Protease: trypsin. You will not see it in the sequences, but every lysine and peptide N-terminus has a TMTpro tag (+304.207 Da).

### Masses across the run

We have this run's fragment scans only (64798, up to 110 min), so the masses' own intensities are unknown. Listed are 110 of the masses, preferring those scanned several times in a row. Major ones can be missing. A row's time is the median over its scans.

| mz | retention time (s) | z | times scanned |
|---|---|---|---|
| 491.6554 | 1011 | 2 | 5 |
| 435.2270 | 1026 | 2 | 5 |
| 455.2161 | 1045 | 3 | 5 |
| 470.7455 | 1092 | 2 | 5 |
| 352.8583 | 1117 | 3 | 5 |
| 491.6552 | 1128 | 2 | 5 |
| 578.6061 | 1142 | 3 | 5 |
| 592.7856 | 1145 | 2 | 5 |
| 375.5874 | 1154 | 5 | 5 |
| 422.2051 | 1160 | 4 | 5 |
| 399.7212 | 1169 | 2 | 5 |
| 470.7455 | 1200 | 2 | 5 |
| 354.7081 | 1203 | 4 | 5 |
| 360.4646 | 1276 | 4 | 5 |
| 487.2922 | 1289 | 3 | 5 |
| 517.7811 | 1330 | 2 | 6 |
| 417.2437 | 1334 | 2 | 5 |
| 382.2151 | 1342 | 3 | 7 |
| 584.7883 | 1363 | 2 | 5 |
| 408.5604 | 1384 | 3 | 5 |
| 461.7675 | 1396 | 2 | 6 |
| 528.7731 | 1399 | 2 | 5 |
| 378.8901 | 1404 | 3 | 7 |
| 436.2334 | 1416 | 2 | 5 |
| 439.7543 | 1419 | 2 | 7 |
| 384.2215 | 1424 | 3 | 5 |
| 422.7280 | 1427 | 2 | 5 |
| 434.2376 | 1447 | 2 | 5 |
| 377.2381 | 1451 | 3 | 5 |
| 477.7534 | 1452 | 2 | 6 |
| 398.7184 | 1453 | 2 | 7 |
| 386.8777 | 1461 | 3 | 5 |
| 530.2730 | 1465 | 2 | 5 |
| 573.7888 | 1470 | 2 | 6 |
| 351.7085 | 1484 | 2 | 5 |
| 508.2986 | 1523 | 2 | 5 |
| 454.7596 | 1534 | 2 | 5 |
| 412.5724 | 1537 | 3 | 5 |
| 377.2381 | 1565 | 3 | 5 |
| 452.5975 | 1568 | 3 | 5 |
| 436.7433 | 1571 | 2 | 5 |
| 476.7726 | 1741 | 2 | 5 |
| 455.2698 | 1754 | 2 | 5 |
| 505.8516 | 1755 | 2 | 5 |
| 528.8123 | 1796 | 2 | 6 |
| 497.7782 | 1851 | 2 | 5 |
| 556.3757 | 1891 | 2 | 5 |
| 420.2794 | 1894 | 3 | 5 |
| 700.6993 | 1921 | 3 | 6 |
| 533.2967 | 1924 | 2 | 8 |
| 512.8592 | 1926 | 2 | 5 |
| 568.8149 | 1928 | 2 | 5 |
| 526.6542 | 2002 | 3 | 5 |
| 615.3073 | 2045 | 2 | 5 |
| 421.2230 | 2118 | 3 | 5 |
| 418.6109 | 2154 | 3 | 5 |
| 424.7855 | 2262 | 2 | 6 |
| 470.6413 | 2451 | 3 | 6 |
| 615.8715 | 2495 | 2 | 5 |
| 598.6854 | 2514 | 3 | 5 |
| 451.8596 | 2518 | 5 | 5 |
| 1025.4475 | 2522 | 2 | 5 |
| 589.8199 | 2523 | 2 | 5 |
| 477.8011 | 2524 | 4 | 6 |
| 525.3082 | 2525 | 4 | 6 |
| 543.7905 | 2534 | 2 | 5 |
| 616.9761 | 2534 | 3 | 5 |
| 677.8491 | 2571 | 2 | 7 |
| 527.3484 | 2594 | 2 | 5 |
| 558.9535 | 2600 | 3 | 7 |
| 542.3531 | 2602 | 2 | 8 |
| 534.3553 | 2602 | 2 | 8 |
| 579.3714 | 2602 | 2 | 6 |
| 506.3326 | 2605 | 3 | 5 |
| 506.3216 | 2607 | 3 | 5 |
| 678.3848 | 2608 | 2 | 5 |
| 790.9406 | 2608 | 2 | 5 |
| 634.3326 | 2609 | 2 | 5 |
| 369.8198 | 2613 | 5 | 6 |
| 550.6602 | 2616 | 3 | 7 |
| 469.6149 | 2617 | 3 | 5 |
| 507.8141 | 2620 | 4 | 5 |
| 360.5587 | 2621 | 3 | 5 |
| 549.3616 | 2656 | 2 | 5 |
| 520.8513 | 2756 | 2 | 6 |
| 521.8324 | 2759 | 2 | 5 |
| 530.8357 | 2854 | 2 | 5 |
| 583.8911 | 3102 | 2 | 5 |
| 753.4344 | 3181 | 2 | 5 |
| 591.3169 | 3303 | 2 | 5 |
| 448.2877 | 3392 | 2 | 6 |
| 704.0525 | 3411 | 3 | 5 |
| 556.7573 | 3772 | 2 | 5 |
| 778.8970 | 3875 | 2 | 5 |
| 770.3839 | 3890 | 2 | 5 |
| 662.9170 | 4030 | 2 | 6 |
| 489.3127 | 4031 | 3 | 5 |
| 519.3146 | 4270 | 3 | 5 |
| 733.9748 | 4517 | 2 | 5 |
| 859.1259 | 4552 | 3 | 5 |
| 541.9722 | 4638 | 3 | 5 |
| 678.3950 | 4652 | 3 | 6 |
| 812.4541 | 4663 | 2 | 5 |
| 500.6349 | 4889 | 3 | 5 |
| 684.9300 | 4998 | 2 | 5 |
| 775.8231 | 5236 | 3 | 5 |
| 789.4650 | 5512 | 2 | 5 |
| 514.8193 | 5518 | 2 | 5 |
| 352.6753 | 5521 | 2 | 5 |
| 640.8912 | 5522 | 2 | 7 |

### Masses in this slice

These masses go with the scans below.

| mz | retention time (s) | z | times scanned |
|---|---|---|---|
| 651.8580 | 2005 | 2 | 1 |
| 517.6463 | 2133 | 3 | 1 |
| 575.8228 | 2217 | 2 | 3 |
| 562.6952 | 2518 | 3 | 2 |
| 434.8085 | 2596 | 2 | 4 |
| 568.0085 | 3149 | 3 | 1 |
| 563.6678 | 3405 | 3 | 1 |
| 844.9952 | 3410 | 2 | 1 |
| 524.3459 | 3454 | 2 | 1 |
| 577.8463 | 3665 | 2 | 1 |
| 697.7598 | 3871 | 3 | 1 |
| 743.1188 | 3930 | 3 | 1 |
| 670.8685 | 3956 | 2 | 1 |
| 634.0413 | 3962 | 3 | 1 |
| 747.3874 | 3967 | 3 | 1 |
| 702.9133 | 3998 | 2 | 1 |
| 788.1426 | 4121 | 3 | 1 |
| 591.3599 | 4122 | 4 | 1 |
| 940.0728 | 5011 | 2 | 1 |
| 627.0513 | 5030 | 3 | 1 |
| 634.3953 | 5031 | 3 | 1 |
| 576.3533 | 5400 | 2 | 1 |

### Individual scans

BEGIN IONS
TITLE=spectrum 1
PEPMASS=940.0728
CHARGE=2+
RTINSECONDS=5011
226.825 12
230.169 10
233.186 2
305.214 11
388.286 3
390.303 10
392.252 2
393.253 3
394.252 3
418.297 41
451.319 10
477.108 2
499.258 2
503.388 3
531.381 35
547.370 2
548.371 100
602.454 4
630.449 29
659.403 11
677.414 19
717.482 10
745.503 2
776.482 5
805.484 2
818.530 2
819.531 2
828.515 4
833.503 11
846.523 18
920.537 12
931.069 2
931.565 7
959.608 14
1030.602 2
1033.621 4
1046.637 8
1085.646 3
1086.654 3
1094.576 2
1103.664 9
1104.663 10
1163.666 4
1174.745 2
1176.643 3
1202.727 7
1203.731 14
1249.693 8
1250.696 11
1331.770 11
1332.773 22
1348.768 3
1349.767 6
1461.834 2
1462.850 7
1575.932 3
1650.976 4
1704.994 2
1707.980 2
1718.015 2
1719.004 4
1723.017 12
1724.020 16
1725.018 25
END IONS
Ranked matches:
* LLVSELSGVEPK 99%
What each peak is: 305.214 (cleaved tag), 390.303 (a1), 418.297 (b1), 451.319 (y1), 503.388 (a2), 531.381 (b2), 548.371 (y2), 602.454 (a3), 630.449 (b3), 659.403 (y3-H2O), 677.414 (y3), 717.482 (b4), 776.482 (y4), 818.530 (a5), 819.531 (a5 isotope), 828.515 (b5-H2O), 833.503 (y5), 846.523 (b5), 920.537 (y6), 931.069 (precursor-H2O++), 931.565 (precursor-NH3++), 959.608 (b6), 1033.621 (y7), 1046.637 (b7), 1085.646 (b8-H2O), 1086.654 (b8-H2O isotope), 1103.664 (b8), 1104.663 (b8 isotope), 1202.727 (b9), 1249.693 (y9), 1250.696 (y9 isotope), 1331.770 (b10), 1348.768 (y10), 1461.834 (y11)

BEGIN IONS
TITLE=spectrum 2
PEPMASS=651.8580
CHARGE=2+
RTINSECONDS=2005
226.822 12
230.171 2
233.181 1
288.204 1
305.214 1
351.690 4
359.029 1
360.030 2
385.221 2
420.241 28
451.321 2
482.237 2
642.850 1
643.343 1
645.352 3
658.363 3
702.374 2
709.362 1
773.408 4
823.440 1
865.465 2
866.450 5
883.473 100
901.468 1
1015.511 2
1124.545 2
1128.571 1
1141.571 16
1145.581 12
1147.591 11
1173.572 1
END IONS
Ranked matches:
* DPQGAQNLR 99%
What each peak is: 288.204 (y2), 305.214 (cleaved tag), 385.221 (y3-NH3), 420.241 (b1), 482.237 (internal PQGAQ), 642.850 (precursor-H2O++), 643.343 (precursor-NH3++), 645.352 (b3), 658.363 (y6), 702.374 (b4), 773.408 (b5), 866.450 (y8-NH3), 883.473 (y8), 901.468 (b6), 1015.511 (b7)

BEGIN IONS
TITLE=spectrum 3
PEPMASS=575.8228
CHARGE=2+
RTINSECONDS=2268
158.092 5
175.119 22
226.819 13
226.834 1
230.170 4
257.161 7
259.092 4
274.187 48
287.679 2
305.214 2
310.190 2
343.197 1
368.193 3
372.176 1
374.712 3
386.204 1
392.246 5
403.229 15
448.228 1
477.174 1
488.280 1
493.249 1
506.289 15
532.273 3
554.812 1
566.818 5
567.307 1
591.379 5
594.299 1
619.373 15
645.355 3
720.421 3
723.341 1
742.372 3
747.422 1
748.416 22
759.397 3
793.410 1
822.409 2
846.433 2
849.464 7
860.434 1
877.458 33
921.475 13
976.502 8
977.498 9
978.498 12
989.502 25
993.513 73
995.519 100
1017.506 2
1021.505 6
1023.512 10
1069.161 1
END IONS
Ranked matches:
* SNIEEVR 99%
What each peak is: 158.092 (y1-NH3), 175.119 (y1), 257.161 (y2-NH3), 259.092 (internal EE), 274.187 (y2), 305.214 (cleaved tag), 372.176 (internal IEE), 386.204 (y3-NH3), 392.246 (b1), 403.229 (y3), 488.280 (b2-H2O), 506.289 (b2), 532.273 (y4), 566.818 (precursor-H2O++), 567.307 (precursor-NH3++), 591.379 (a3), 619.373 (b3), 645.355 (y5), 720.421 (a4), 742.372 (y6-NH3), 748.416 (b4), 759.397 (y6), 849.464 (a5), 860.434 (b5-NH3), 877.458 (b5)

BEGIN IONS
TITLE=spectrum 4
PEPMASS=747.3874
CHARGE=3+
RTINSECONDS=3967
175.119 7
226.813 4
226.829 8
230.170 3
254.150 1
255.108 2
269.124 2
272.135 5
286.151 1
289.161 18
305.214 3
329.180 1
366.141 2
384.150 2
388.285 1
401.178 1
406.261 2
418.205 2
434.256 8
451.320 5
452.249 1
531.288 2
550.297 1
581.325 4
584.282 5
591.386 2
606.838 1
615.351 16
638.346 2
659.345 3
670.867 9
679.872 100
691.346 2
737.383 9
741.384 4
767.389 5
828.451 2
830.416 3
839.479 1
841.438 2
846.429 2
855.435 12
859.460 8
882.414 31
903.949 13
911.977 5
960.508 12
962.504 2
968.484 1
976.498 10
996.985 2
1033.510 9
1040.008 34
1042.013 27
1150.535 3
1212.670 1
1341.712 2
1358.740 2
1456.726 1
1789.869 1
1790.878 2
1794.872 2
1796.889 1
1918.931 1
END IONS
Ranked matches:
* EFGEDERLTLSQIENR 99%
What each peak is: 175.119 (y1), 272.135 (y2-NH3), 286.151 (internal ER), 289.161 (y2), 305.214 (cleaved tag), 329.180 (internal LSQ), 401.178 (y3-NH3), 406.261 (a1), 418.205 (y3), 434.256 (b1), 531.288 (y4), 581.325 (b2), 584.282 (b7++), 606.838 (y10-NH3++), 615.351 (y10++), 638.346 (b3), 659.345 (y5), 670.867 (y11-H2O++), 679.872 (y11++), 691.346 (b9++), 737.383 (y12++), 741.384 (precursor-H2O+++), 767.389 (b4), 830.416 (y14++), 846.429 (b12-H2O++), 855.435 (b12++), 859.460 (y7), 882.414 (b5), 903.949 (y15++), 911.977 (b13++), 960.508 (y8), 976.498 (b14++), 1150.535 (b7-NH3), 1212.670 (y10-NH3), 1341.712 (y11-NH3), 1358.740 (y11), 1456.726 (y12-NH3), 1789.869 (y15-NH3), 1790.878 (y15-NH3 isotope)

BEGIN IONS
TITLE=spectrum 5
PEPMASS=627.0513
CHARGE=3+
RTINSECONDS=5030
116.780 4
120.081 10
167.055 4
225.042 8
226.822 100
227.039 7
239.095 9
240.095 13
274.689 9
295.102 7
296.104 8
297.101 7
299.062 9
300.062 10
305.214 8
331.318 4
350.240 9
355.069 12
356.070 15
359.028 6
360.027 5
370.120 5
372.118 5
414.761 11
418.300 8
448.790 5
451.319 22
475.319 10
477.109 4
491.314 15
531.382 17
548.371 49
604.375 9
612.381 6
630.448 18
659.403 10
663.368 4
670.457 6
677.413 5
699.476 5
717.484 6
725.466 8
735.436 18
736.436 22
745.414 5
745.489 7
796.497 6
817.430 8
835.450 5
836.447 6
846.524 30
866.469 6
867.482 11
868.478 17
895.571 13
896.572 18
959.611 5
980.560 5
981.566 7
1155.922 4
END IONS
The same neutral mass as scan 1, in a different charge state and at about the same time. Shared peaks include scan 1's b2, b3, b4, b5, b6, y1, y2 and y3.
Ranked matches:
* LLVSELSGVEPK 99%
What each peak is: 274.689 (y2++), 305.214 (cleaved tag), 418.300 (b1), 451.319 (y1), 531.382 (b2), 548.371 (y2), 630.448 (b3), 659.403 (y3-H2O), 677.413 (y3), 699.476 (b4-H2O), 717.484 (b4), 846.524 (b5), 959.611 (b6)

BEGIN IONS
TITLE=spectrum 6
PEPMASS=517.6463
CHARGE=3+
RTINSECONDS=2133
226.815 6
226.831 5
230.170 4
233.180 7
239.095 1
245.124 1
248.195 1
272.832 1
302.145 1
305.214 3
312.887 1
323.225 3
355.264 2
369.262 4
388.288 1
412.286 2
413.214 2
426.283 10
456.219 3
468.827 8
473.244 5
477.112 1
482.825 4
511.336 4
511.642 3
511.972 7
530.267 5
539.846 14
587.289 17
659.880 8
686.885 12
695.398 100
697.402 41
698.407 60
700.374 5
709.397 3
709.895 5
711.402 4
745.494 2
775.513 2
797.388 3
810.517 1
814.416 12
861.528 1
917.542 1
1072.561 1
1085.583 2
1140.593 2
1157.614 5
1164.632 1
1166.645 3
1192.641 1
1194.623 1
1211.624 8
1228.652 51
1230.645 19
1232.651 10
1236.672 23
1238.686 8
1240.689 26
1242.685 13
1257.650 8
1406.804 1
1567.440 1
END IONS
Ranked matches:
* KNIGGPGGSR 99%
What each peak is: 245.124 (y2-NH3), 302.145 (y3-NH3), 305.214 (cleaved tag), 369.262 (b1++), 426.283 (b2++), 456.219 (y5-NH3), 473.244 (y5), 482.825 (b3++), 511.336 (b4++), 511.642 (precursor-H2O+++), 511.972 (precursor-NH3+++), 530.267 (y6), 539.846 (b5++), 587.289 (y7), 700.374 (y8), 797.388 (y9-NH3), 814.416 (y9)

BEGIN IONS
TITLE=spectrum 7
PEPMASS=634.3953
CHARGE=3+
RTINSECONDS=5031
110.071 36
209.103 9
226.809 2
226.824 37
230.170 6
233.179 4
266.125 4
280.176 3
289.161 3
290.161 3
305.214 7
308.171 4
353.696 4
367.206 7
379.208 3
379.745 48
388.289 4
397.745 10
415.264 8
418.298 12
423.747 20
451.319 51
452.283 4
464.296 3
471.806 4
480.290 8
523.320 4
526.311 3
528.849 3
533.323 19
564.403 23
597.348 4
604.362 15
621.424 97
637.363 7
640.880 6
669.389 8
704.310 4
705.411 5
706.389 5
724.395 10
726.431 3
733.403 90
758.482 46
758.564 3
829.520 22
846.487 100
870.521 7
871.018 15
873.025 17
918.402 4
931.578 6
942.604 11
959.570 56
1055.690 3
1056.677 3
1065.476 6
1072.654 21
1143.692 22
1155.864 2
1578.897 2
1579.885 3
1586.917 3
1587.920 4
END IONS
Ranked matches:
* LDAELLLAHGLK 99%
What each peak is: 110.071 (imm. H), 209.103 (internal AH), 266.125 (internal AHG), 305.214 (cleaved tag), 308.171 (internal HGL), 379.208 (internal LAHG), 379.745 (y4++), 415.264 (y5++), 418.298 (b1), 451.319 (y1), 471.806 (y6++), 533.323 (b2), 564.403 (y2), 604.362 (b3), 621.424 (y3), 640.880 (b9++), 669.389 (b10++), 705.411 (a4), 733.403 (b4), 758.482 (y4), 829.520 (y5), 846.487 (b5), 931.578 (a6), 942.604 (y6), 959.570 (b6), 1055.690 (y7), 1072.654 (b7), 1143.692 (b8)

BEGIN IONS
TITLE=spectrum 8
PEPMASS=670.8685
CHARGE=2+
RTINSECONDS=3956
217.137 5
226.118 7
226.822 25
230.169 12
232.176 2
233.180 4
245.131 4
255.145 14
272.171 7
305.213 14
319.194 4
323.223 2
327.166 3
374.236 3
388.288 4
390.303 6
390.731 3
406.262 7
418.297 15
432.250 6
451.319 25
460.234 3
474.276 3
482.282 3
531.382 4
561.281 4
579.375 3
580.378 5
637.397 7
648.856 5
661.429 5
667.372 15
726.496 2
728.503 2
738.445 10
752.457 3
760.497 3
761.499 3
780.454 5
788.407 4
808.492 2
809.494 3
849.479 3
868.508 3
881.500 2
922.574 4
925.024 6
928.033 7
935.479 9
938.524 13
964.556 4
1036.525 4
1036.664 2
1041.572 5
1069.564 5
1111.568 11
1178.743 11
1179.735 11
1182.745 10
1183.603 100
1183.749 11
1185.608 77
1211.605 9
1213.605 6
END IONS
Ranked matches:
* TFNITGMPR 99%
What each peak is: 255.145 (y2-NH3), 272.171 (y2), 305.213 (cleaved tag), 406.262 (b1), 460.234 (y4), 561.281 (y5), 667.372 (b3), 752.457 (a4), 780.454 (b4), 788.407 (y7), 881.500 (b5), 935.479 (y8), 938.524 (b6), 1041.572 (a7), 1069.564 (b7)

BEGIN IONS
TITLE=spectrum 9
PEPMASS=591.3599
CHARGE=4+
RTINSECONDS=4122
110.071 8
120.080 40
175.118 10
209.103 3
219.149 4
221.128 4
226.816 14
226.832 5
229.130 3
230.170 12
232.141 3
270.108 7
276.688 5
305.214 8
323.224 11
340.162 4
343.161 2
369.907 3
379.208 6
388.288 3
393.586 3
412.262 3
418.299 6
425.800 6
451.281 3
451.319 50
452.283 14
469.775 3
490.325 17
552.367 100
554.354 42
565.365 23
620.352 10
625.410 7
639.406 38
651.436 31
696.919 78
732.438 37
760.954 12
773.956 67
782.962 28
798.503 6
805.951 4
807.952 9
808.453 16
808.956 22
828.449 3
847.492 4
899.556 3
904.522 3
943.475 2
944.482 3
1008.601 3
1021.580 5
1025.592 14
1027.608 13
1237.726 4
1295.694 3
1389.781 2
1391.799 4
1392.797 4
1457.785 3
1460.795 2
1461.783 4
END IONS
Ranked matches:
* LKEAGAVDATFVTK 99%
What each peak is: 120.080 (imm. F), 276.688 (y2++), 305.214 (cleaved tag), 343.161 (internal GAVD), 418.299 (b1), 425.800 (b2++), 451.319 (y1), 490.325 (b3++), 552.367 (y2), 554.354 (b5++), 639.406 (b7++), 651.436 (y3), 696.919 (b8++), 732.438 (b9++), 773.956 (b10-H2O++), 782.962 (b10++), 798.503 (y4), 847.492 (b11-H2O++), 899.556 (y5)

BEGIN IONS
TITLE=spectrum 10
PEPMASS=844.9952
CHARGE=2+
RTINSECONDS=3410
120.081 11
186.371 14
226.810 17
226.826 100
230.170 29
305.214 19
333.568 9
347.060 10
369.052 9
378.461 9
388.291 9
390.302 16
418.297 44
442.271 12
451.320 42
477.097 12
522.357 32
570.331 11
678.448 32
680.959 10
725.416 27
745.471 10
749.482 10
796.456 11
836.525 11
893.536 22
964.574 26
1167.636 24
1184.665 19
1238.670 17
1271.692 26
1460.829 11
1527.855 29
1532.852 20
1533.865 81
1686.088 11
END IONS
Ranked matches:
* LSGYAGSAGVAK 99%
What each peak is: 305.214 (cleaved tag), 390.302 (a1), 418.297 (b1), 451.320 (y1), 522.357 (y2), 678.448 (y4), 725.416 (b4), 749.482 (y5), 796.456 (b5), 836.525 (y6), 893.536 (y7), 964.574 (y8), 1167.636 (b10), 1184.665 (y10), 1238.670 (b11), 1271.692 (y11)

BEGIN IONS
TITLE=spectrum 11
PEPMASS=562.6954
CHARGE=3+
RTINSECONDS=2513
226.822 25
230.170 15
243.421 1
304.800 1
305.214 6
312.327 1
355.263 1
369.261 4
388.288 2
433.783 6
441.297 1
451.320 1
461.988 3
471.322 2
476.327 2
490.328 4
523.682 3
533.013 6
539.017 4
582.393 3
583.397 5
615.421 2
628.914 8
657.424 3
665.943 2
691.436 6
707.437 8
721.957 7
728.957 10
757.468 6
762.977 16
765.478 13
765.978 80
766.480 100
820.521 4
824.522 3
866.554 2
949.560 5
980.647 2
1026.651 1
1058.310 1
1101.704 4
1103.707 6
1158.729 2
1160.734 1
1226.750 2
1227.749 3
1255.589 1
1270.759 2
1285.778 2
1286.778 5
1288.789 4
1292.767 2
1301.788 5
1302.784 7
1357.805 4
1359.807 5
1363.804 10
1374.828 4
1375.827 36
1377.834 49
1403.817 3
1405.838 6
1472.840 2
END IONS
Ranked matches:
* KEIKGQA 85%
What each peak is: 305.214 (cleaved tag), 369.261 (b1++), 433.783 (b2++), 490.328 (b3++), 707.437 (y4), 820.521 (y5), 866.554 (b2), 949.560 (y6)

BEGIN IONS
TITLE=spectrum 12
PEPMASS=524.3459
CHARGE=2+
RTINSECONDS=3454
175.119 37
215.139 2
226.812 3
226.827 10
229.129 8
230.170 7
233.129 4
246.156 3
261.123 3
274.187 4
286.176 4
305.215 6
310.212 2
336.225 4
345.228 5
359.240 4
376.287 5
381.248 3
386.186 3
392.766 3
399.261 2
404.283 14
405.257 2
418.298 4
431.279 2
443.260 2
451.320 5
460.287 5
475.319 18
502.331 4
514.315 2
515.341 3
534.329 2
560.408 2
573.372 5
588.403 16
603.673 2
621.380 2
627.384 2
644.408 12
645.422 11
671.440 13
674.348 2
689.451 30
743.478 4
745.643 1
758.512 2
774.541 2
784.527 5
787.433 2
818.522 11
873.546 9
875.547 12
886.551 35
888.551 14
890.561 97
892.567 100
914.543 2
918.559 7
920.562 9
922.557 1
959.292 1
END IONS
Ranked matches:
* VAITIAR 99%
What each peak is: 175.119 (y1), 229.129 (y2-NH3), 246.156 (y2), 286.176 (internal AIT), 305.215 (cleaved tag), 359.240 (y3), 376.287 (a1), 399.261 (internal AITI), 404.283 (b1), 443.260 (y4-NH3), 460.287 (y4), 475.319 (b2), 515.341 (precursor-H2O++), 560.408 (a3), 573.372 (y5), 588.403 (b3), 627.384 (y6-NH3), 644.408 (y6), 671.440 (b4-H2O), 689.451 (b4), 784.527 (b5-H2O)

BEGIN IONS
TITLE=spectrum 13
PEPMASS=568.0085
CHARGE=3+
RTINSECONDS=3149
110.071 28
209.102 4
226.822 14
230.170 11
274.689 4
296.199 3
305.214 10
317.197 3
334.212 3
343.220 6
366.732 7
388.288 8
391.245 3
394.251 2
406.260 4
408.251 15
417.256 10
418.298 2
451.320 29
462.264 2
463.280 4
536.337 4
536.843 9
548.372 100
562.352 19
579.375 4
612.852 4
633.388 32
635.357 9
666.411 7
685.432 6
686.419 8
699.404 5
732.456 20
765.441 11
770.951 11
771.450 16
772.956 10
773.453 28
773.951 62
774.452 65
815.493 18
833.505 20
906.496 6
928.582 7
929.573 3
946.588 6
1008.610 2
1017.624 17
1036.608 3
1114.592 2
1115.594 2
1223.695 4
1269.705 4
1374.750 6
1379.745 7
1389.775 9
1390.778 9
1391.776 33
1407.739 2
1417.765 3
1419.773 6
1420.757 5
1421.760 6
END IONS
Ranked matches:
* LREYGLSQK 90%
What each peak is: 305.214 (cleaved tag), 343.220 (b3-H2O++), 418.298 (b1), 451.320 (y1), 462.264 (b5++), 562.352 (y2-NH3), 579.375 (y2), 666.411 (y3), 685.432 (b3-H2O), 686.419 (b3-NH3), 906.496 (b5-NH3), 1008.610 (a6), 1036.608 (b6)
Probably co-isolated: TGVAVTIAHPK/3 at m/z 568.02, with 463.280 (b2), 548.372 (y2), 633.388 (b4), 732.456 (b5), 833.505 (b6), 946.588 (b7), 1017.624 (b8)

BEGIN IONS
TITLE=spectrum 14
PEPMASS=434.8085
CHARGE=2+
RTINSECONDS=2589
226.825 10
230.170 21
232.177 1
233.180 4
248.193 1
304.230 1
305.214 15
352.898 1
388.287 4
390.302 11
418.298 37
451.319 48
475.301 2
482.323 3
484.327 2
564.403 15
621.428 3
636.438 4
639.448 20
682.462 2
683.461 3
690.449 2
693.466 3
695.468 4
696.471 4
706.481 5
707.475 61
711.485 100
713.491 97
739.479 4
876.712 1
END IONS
Ranked matches: unknown

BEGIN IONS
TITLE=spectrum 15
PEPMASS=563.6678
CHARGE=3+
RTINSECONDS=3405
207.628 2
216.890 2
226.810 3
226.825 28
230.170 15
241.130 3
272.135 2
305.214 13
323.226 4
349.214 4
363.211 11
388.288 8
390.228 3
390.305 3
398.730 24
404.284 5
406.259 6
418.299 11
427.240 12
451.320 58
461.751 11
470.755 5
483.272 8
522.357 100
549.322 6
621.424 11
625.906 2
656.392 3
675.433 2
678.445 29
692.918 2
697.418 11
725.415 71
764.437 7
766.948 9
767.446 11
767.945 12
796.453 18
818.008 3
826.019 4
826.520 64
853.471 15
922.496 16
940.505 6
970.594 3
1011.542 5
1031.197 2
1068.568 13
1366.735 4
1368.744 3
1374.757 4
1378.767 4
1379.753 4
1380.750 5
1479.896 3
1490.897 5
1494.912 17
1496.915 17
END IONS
Same neutral mass as scan 10, in a different charge state and at about the same time. The peaks in common include scan 10's b1, b4, b5, y1, y2 and y4.
Ranked matches:
* LSGYAGSAGVAK 99%
What each peak is: 305.214 (cleaved tag), 390.305 (a1), 418.299 (b1), 451.320 (y1), 522.357 (y2), 621.424 (y3), 678.445 (y4), 697.418 (a4), 725.415 (b4), 796.453 (b5), 853.471 (b6), 922.496 (b7-H2O), 940.505 (b7), 1011.542 (b8), 1068.568 (b9)

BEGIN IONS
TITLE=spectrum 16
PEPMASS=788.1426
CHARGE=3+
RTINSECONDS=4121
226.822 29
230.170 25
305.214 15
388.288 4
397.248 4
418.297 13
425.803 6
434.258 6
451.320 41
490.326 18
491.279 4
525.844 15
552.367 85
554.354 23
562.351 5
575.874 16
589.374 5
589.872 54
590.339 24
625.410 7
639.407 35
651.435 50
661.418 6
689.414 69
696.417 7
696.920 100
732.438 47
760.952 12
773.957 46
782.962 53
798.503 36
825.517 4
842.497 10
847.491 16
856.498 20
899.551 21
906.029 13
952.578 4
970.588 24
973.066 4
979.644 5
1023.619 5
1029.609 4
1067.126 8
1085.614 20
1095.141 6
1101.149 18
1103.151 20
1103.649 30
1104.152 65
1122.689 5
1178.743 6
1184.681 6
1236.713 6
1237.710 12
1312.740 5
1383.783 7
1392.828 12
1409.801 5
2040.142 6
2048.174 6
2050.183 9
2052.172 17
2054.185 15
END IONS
The same neutral mass as scan 9, in a different charge state and at about the same time. Shared peaks include that scan's b8++, b9++, b10++, y1, y2, y3, y4 and y5.
Ranked matches:
* LKEAGAVDATFVTK 99%
What each peak is: 305.214 (cleaved tag), 418.297 (b1), 425.803 (b2++), 451.320 (y1), 490.326 (b3++), 525.844 (b4++), 552.367 (y2), 554.354 (b5++), 562.351 (internal KE), 589.872 (b6++), 639.407 (b7++), 651.435 (y3), 696.920 (b8++), 732.438 (b9++), 773.957 (b10-H2O++), 782.962 (b10++), 798.503 (y4), 847.491 (b11-H2O++), 856.498 (b11++), 899.551 (y5), 906.029 (b12++), 952.578 (y6-H2O), 970.588 (y6), 973.066 (y13++), 979.644 (b3), 1085.614 (y7), 1178.743 (b6), 1184.681 (y8), 1237.710 (y9-H2O), 1312.740 (y10), 1383.783 (y11), 1392.828 (b8)

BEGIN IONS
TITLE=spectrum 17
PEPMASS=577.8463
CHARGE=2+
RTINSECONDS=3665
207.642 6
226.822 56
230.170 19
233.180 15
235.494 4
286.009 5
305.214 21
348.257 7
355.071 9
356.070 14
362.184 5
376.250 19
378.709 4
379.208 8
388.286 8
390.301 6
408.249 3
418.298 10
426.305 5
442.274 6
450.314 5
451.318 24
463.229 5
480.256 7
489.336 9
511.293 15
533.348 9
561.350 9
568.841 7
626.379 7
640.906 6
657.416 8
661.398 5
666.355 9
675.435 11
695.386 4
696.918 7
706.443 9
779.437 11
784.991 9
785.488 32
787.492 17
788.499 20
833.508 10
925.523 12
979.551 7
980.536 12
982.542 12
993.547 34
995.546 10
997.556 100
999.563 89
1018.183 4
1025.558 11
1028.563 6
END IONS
Ranked matches:
* AISVTGFR 90%
What each peak is: 305.214 (cleaved tag), 348.257 (a1), 362.184 (y3-NH3), 376.250 (b1), 379.208 (y3), 463.229 (y4-NH3), 480.256 (y4), 489.336 (b2), 568.841 (precursor-H2O++), 657.416 (b4-H2O), 666.355 (y6), 675.435 (b4), 779.437 (y7), 833.508 (b6)

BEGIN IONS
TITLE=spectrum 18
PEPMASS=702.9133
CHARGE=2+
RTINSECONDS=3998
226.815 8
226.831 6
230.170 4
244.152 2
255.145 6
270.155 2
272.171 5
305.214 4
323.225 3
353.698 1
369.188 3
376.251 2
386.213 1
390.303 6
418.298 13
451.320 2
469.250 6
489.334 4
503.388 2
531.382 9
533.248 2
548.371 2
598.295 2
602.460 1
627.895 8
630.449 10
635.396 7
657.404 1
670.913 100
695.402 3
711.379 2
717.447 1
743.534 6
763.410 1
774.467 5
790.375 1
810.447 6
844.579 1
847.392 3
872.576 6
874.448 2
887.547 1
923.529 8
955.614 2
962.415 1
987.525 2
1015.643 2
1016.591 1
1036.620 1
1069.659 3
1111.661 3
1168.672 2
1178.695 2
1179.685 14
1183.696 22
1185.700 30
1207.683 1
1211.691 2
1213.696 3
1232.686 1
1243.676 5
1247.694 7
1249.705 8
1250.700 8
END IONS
Ranked matches:
* LIVIEM[+15.9949]NPR 99%
What each peak is: 255.145 (y2-NH3), 272.171 (y2), 305.214 (cleaved tag), 369.188 (y3-NH3), 386.213 (y3), 390.303 (a1), 418.298 (b1), 469.250 (y4-CH4SO), 503.388 (a2), 531.382 (b2), 533.248 (y4), 598.295 (y5-CH4SO), 602.460 (a3), 630.449 (b3), 670.913 (precursor-CH4SO++), 711.379 (y6-CH4SO), 743.534 (b4), 810.447 (y7-CH4SO), 844.579 (a5), 872.576 (b5), 874.448 (y7), 923.529 (y8-CH4SO), 955.614 (b6-CH4SO), 987.525 (y8), 1069.659 (b7-CH4SO)
Probably co-isolated: ALIDGIEEDGAQEEASR/3 at m/z 703.02, with 489.334 (b2), 717.447 (b4), 774.467 (b5), 847.392 (y8), 887.547 (b6), 962.415 (y9), 1016.591 (b7)

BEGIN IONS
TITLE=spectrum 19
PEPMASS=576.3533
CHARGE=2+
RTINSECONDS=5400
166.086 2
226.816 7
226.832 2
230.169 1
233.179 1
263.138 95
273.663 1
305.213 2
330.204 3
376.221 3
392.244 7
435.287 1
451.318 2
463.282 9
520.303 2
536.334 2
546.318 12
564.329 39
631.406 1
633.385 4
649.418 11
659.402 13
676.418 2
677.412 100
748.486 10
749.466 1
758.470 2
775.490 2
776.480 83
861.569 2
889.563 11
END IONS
Ranked matches:
* SATLVIPF 99%
What each peak is: 166.086 (y1), 263.138 (y2), 305.213 (cleaved tag), 376.221 (y3), 392.244 (b1), 435.287 (a2), 463.282 (b2), 536.334 (a3), 546.318 (b3-H2O), 564.329 (b3), 649.418 (a4), 659.402 (b4-H2O), 677.412 (b4), 748.486 (a5), 758.470 (b5-H2O), 776.480 (b5), 861.569 (a6), 889.563 (b6)

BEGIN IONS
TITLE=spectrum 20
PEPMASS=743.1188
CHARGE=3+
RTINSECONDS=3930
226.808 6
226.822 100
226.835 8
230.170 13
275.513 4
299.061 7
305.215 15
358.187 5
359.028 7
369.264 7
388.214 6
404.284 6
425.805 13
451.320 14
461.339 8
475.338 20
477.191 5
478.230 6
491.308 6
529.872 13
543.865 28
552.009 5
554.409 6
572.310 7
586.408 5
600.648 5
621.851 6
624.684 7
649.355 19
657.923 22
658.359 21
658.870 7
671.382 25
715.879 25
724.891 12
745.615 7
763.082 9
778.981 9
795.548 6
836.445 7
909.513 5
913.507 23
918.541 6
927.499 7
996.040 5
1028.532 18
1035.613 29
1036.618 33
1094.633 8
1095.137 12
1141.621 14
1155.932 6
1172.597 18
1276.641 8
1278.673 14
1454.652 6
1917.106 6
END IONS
Ranked matches:
* KIVHIDIEPTQIGR 99%
What each peak is: 305.215 (cleaved tag), 369.264 (b1++), 425.805 (b2++), 475.338 (b3++), 543.865 (b4++), 657.923 (b6++), 671.382 (y6), 778.981 (b8++), 913.507 (y8), 1028.532 (y9), 1141.621 (y10), 1278.673 (y11)

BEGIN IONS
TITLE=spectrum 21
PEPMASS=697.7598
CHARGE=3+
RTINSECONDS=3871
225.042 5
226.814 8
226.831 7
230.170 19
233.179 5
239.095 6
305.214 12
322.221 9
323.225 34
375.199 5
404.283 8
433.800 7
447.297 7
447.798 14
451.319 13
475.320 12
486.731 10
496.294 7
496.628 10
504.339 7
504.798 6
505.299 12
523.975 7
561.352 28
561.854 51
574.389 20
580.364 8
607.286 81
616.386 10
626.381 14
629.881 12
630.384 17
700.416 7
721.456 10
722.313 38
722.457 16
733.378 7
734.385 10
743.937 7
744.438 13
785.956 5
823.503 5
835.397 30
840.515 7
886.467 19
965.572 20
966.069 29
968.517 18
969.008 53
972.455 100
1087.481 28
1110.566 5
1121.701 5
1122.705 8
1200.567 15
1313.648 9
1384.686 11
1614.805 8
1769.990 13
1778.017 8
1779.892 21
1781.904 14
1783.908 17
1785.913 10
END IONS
Ranked matches:
* LKANSEFLEK 90%
What each peak is: 305.214 (cleaved tag), 451.319 (y1), 561.854 (b5++), 580.364 (y2), 626.381 (b6++), 840.515 (y4), 1122.705 (b5)

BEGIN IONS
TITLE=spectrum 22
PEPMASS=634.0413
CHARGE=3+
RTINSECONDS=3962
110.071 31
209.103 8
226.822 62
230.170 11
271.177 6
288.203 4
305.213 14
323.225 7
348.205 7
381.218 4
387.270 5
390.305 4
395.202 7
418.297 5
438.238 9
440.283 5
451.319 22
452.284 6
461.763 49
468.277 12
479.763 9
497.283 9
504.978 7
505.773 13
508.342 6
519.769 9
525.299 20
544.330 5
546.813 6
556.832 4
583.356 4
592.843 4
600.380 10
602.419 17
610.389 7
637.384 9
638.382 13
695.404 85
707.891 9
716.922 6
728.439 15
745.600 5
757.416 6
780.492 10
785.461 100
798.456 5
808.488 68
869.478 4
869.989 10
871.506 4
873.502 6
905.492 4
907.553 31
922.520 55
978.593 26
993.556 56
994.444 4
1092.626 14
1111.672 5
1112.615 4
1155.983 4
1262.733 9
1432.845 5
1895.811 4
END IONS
Ranked matches:
* YGIGLVAHGQNVVIR 75%
* YGLGLVAHGQNVVIR 25%
What each peak is, taking the likeliest candidate: 110.071 (imm. H), 209.103 (internal AH), 271.177 (y2-NH3), 288.203 (y2), 305.213 (cleaved tag), 387.270 (y3), 440.283 (a1), 461.763 (y8++), 468.277 (b1), 497.283 (y9++), 525.299 (b2), 546.813 (y10++), 583.356 (y5-NH3), 600.380 (y5), 610.389 (a3), 638.382 (b3), 695.404 (b4), 707.891 (b11++), 716.922 (y14++), 728.439 (y6), 780.492 (a5), 785.461 (y7), 808.488 (b5), 905.492 (y8-NH3), 907.553 (b6), 922.520 (y8), 978.593 (b7), 993.556 (y9), 1092.626 (y10), 1262.733 (y12), 1432.845 (y14)

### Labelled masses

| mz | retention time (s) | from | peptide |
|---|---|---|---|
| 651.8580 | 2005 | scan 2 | DPQGAQNLR |
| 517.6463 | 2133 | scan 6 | KNIGGPGGSR |
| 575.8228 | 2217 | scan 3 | SNIEEVR |
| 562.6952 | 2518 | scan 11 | KEIKGQA |
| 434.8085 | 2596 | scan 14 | no label |
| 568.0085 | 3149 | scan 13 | LREYGLSQK |
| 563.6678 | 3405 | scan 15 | LSGYAGSAGVAK |
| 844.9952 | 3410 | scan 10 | LSGYAGSAGVAK |
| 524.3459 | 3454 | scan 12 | VAITIAR |
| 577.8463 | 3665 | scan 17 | AISVTGFR |
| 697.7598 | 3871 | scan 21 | LKANSEFLEK |
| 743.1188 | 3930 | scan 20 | KIVHIDIEPTQIGR |
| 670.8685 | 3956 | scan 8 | TFNITGMPR |
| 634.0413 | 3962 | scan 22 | YGIGLVAHGQNVVIR (I or L uncertain) |
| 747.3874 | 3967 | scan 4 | EFGEDERLTLSQIENR |
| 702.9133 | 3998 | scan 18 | LIVIEM[+15.9949]NPR |
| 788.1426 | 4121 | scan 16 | LKEAGAVDATFVTK |
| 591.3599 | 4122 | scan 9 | LKEAGAVDATFVTK |
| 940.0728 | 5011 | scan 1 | LLVSELSGVEPK |
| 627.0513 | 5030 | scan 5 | LLVSELSGVEPK |
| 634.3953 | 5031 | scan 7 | LDAELLLAHGLK |
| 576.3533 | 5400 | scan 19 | SATLVIPF |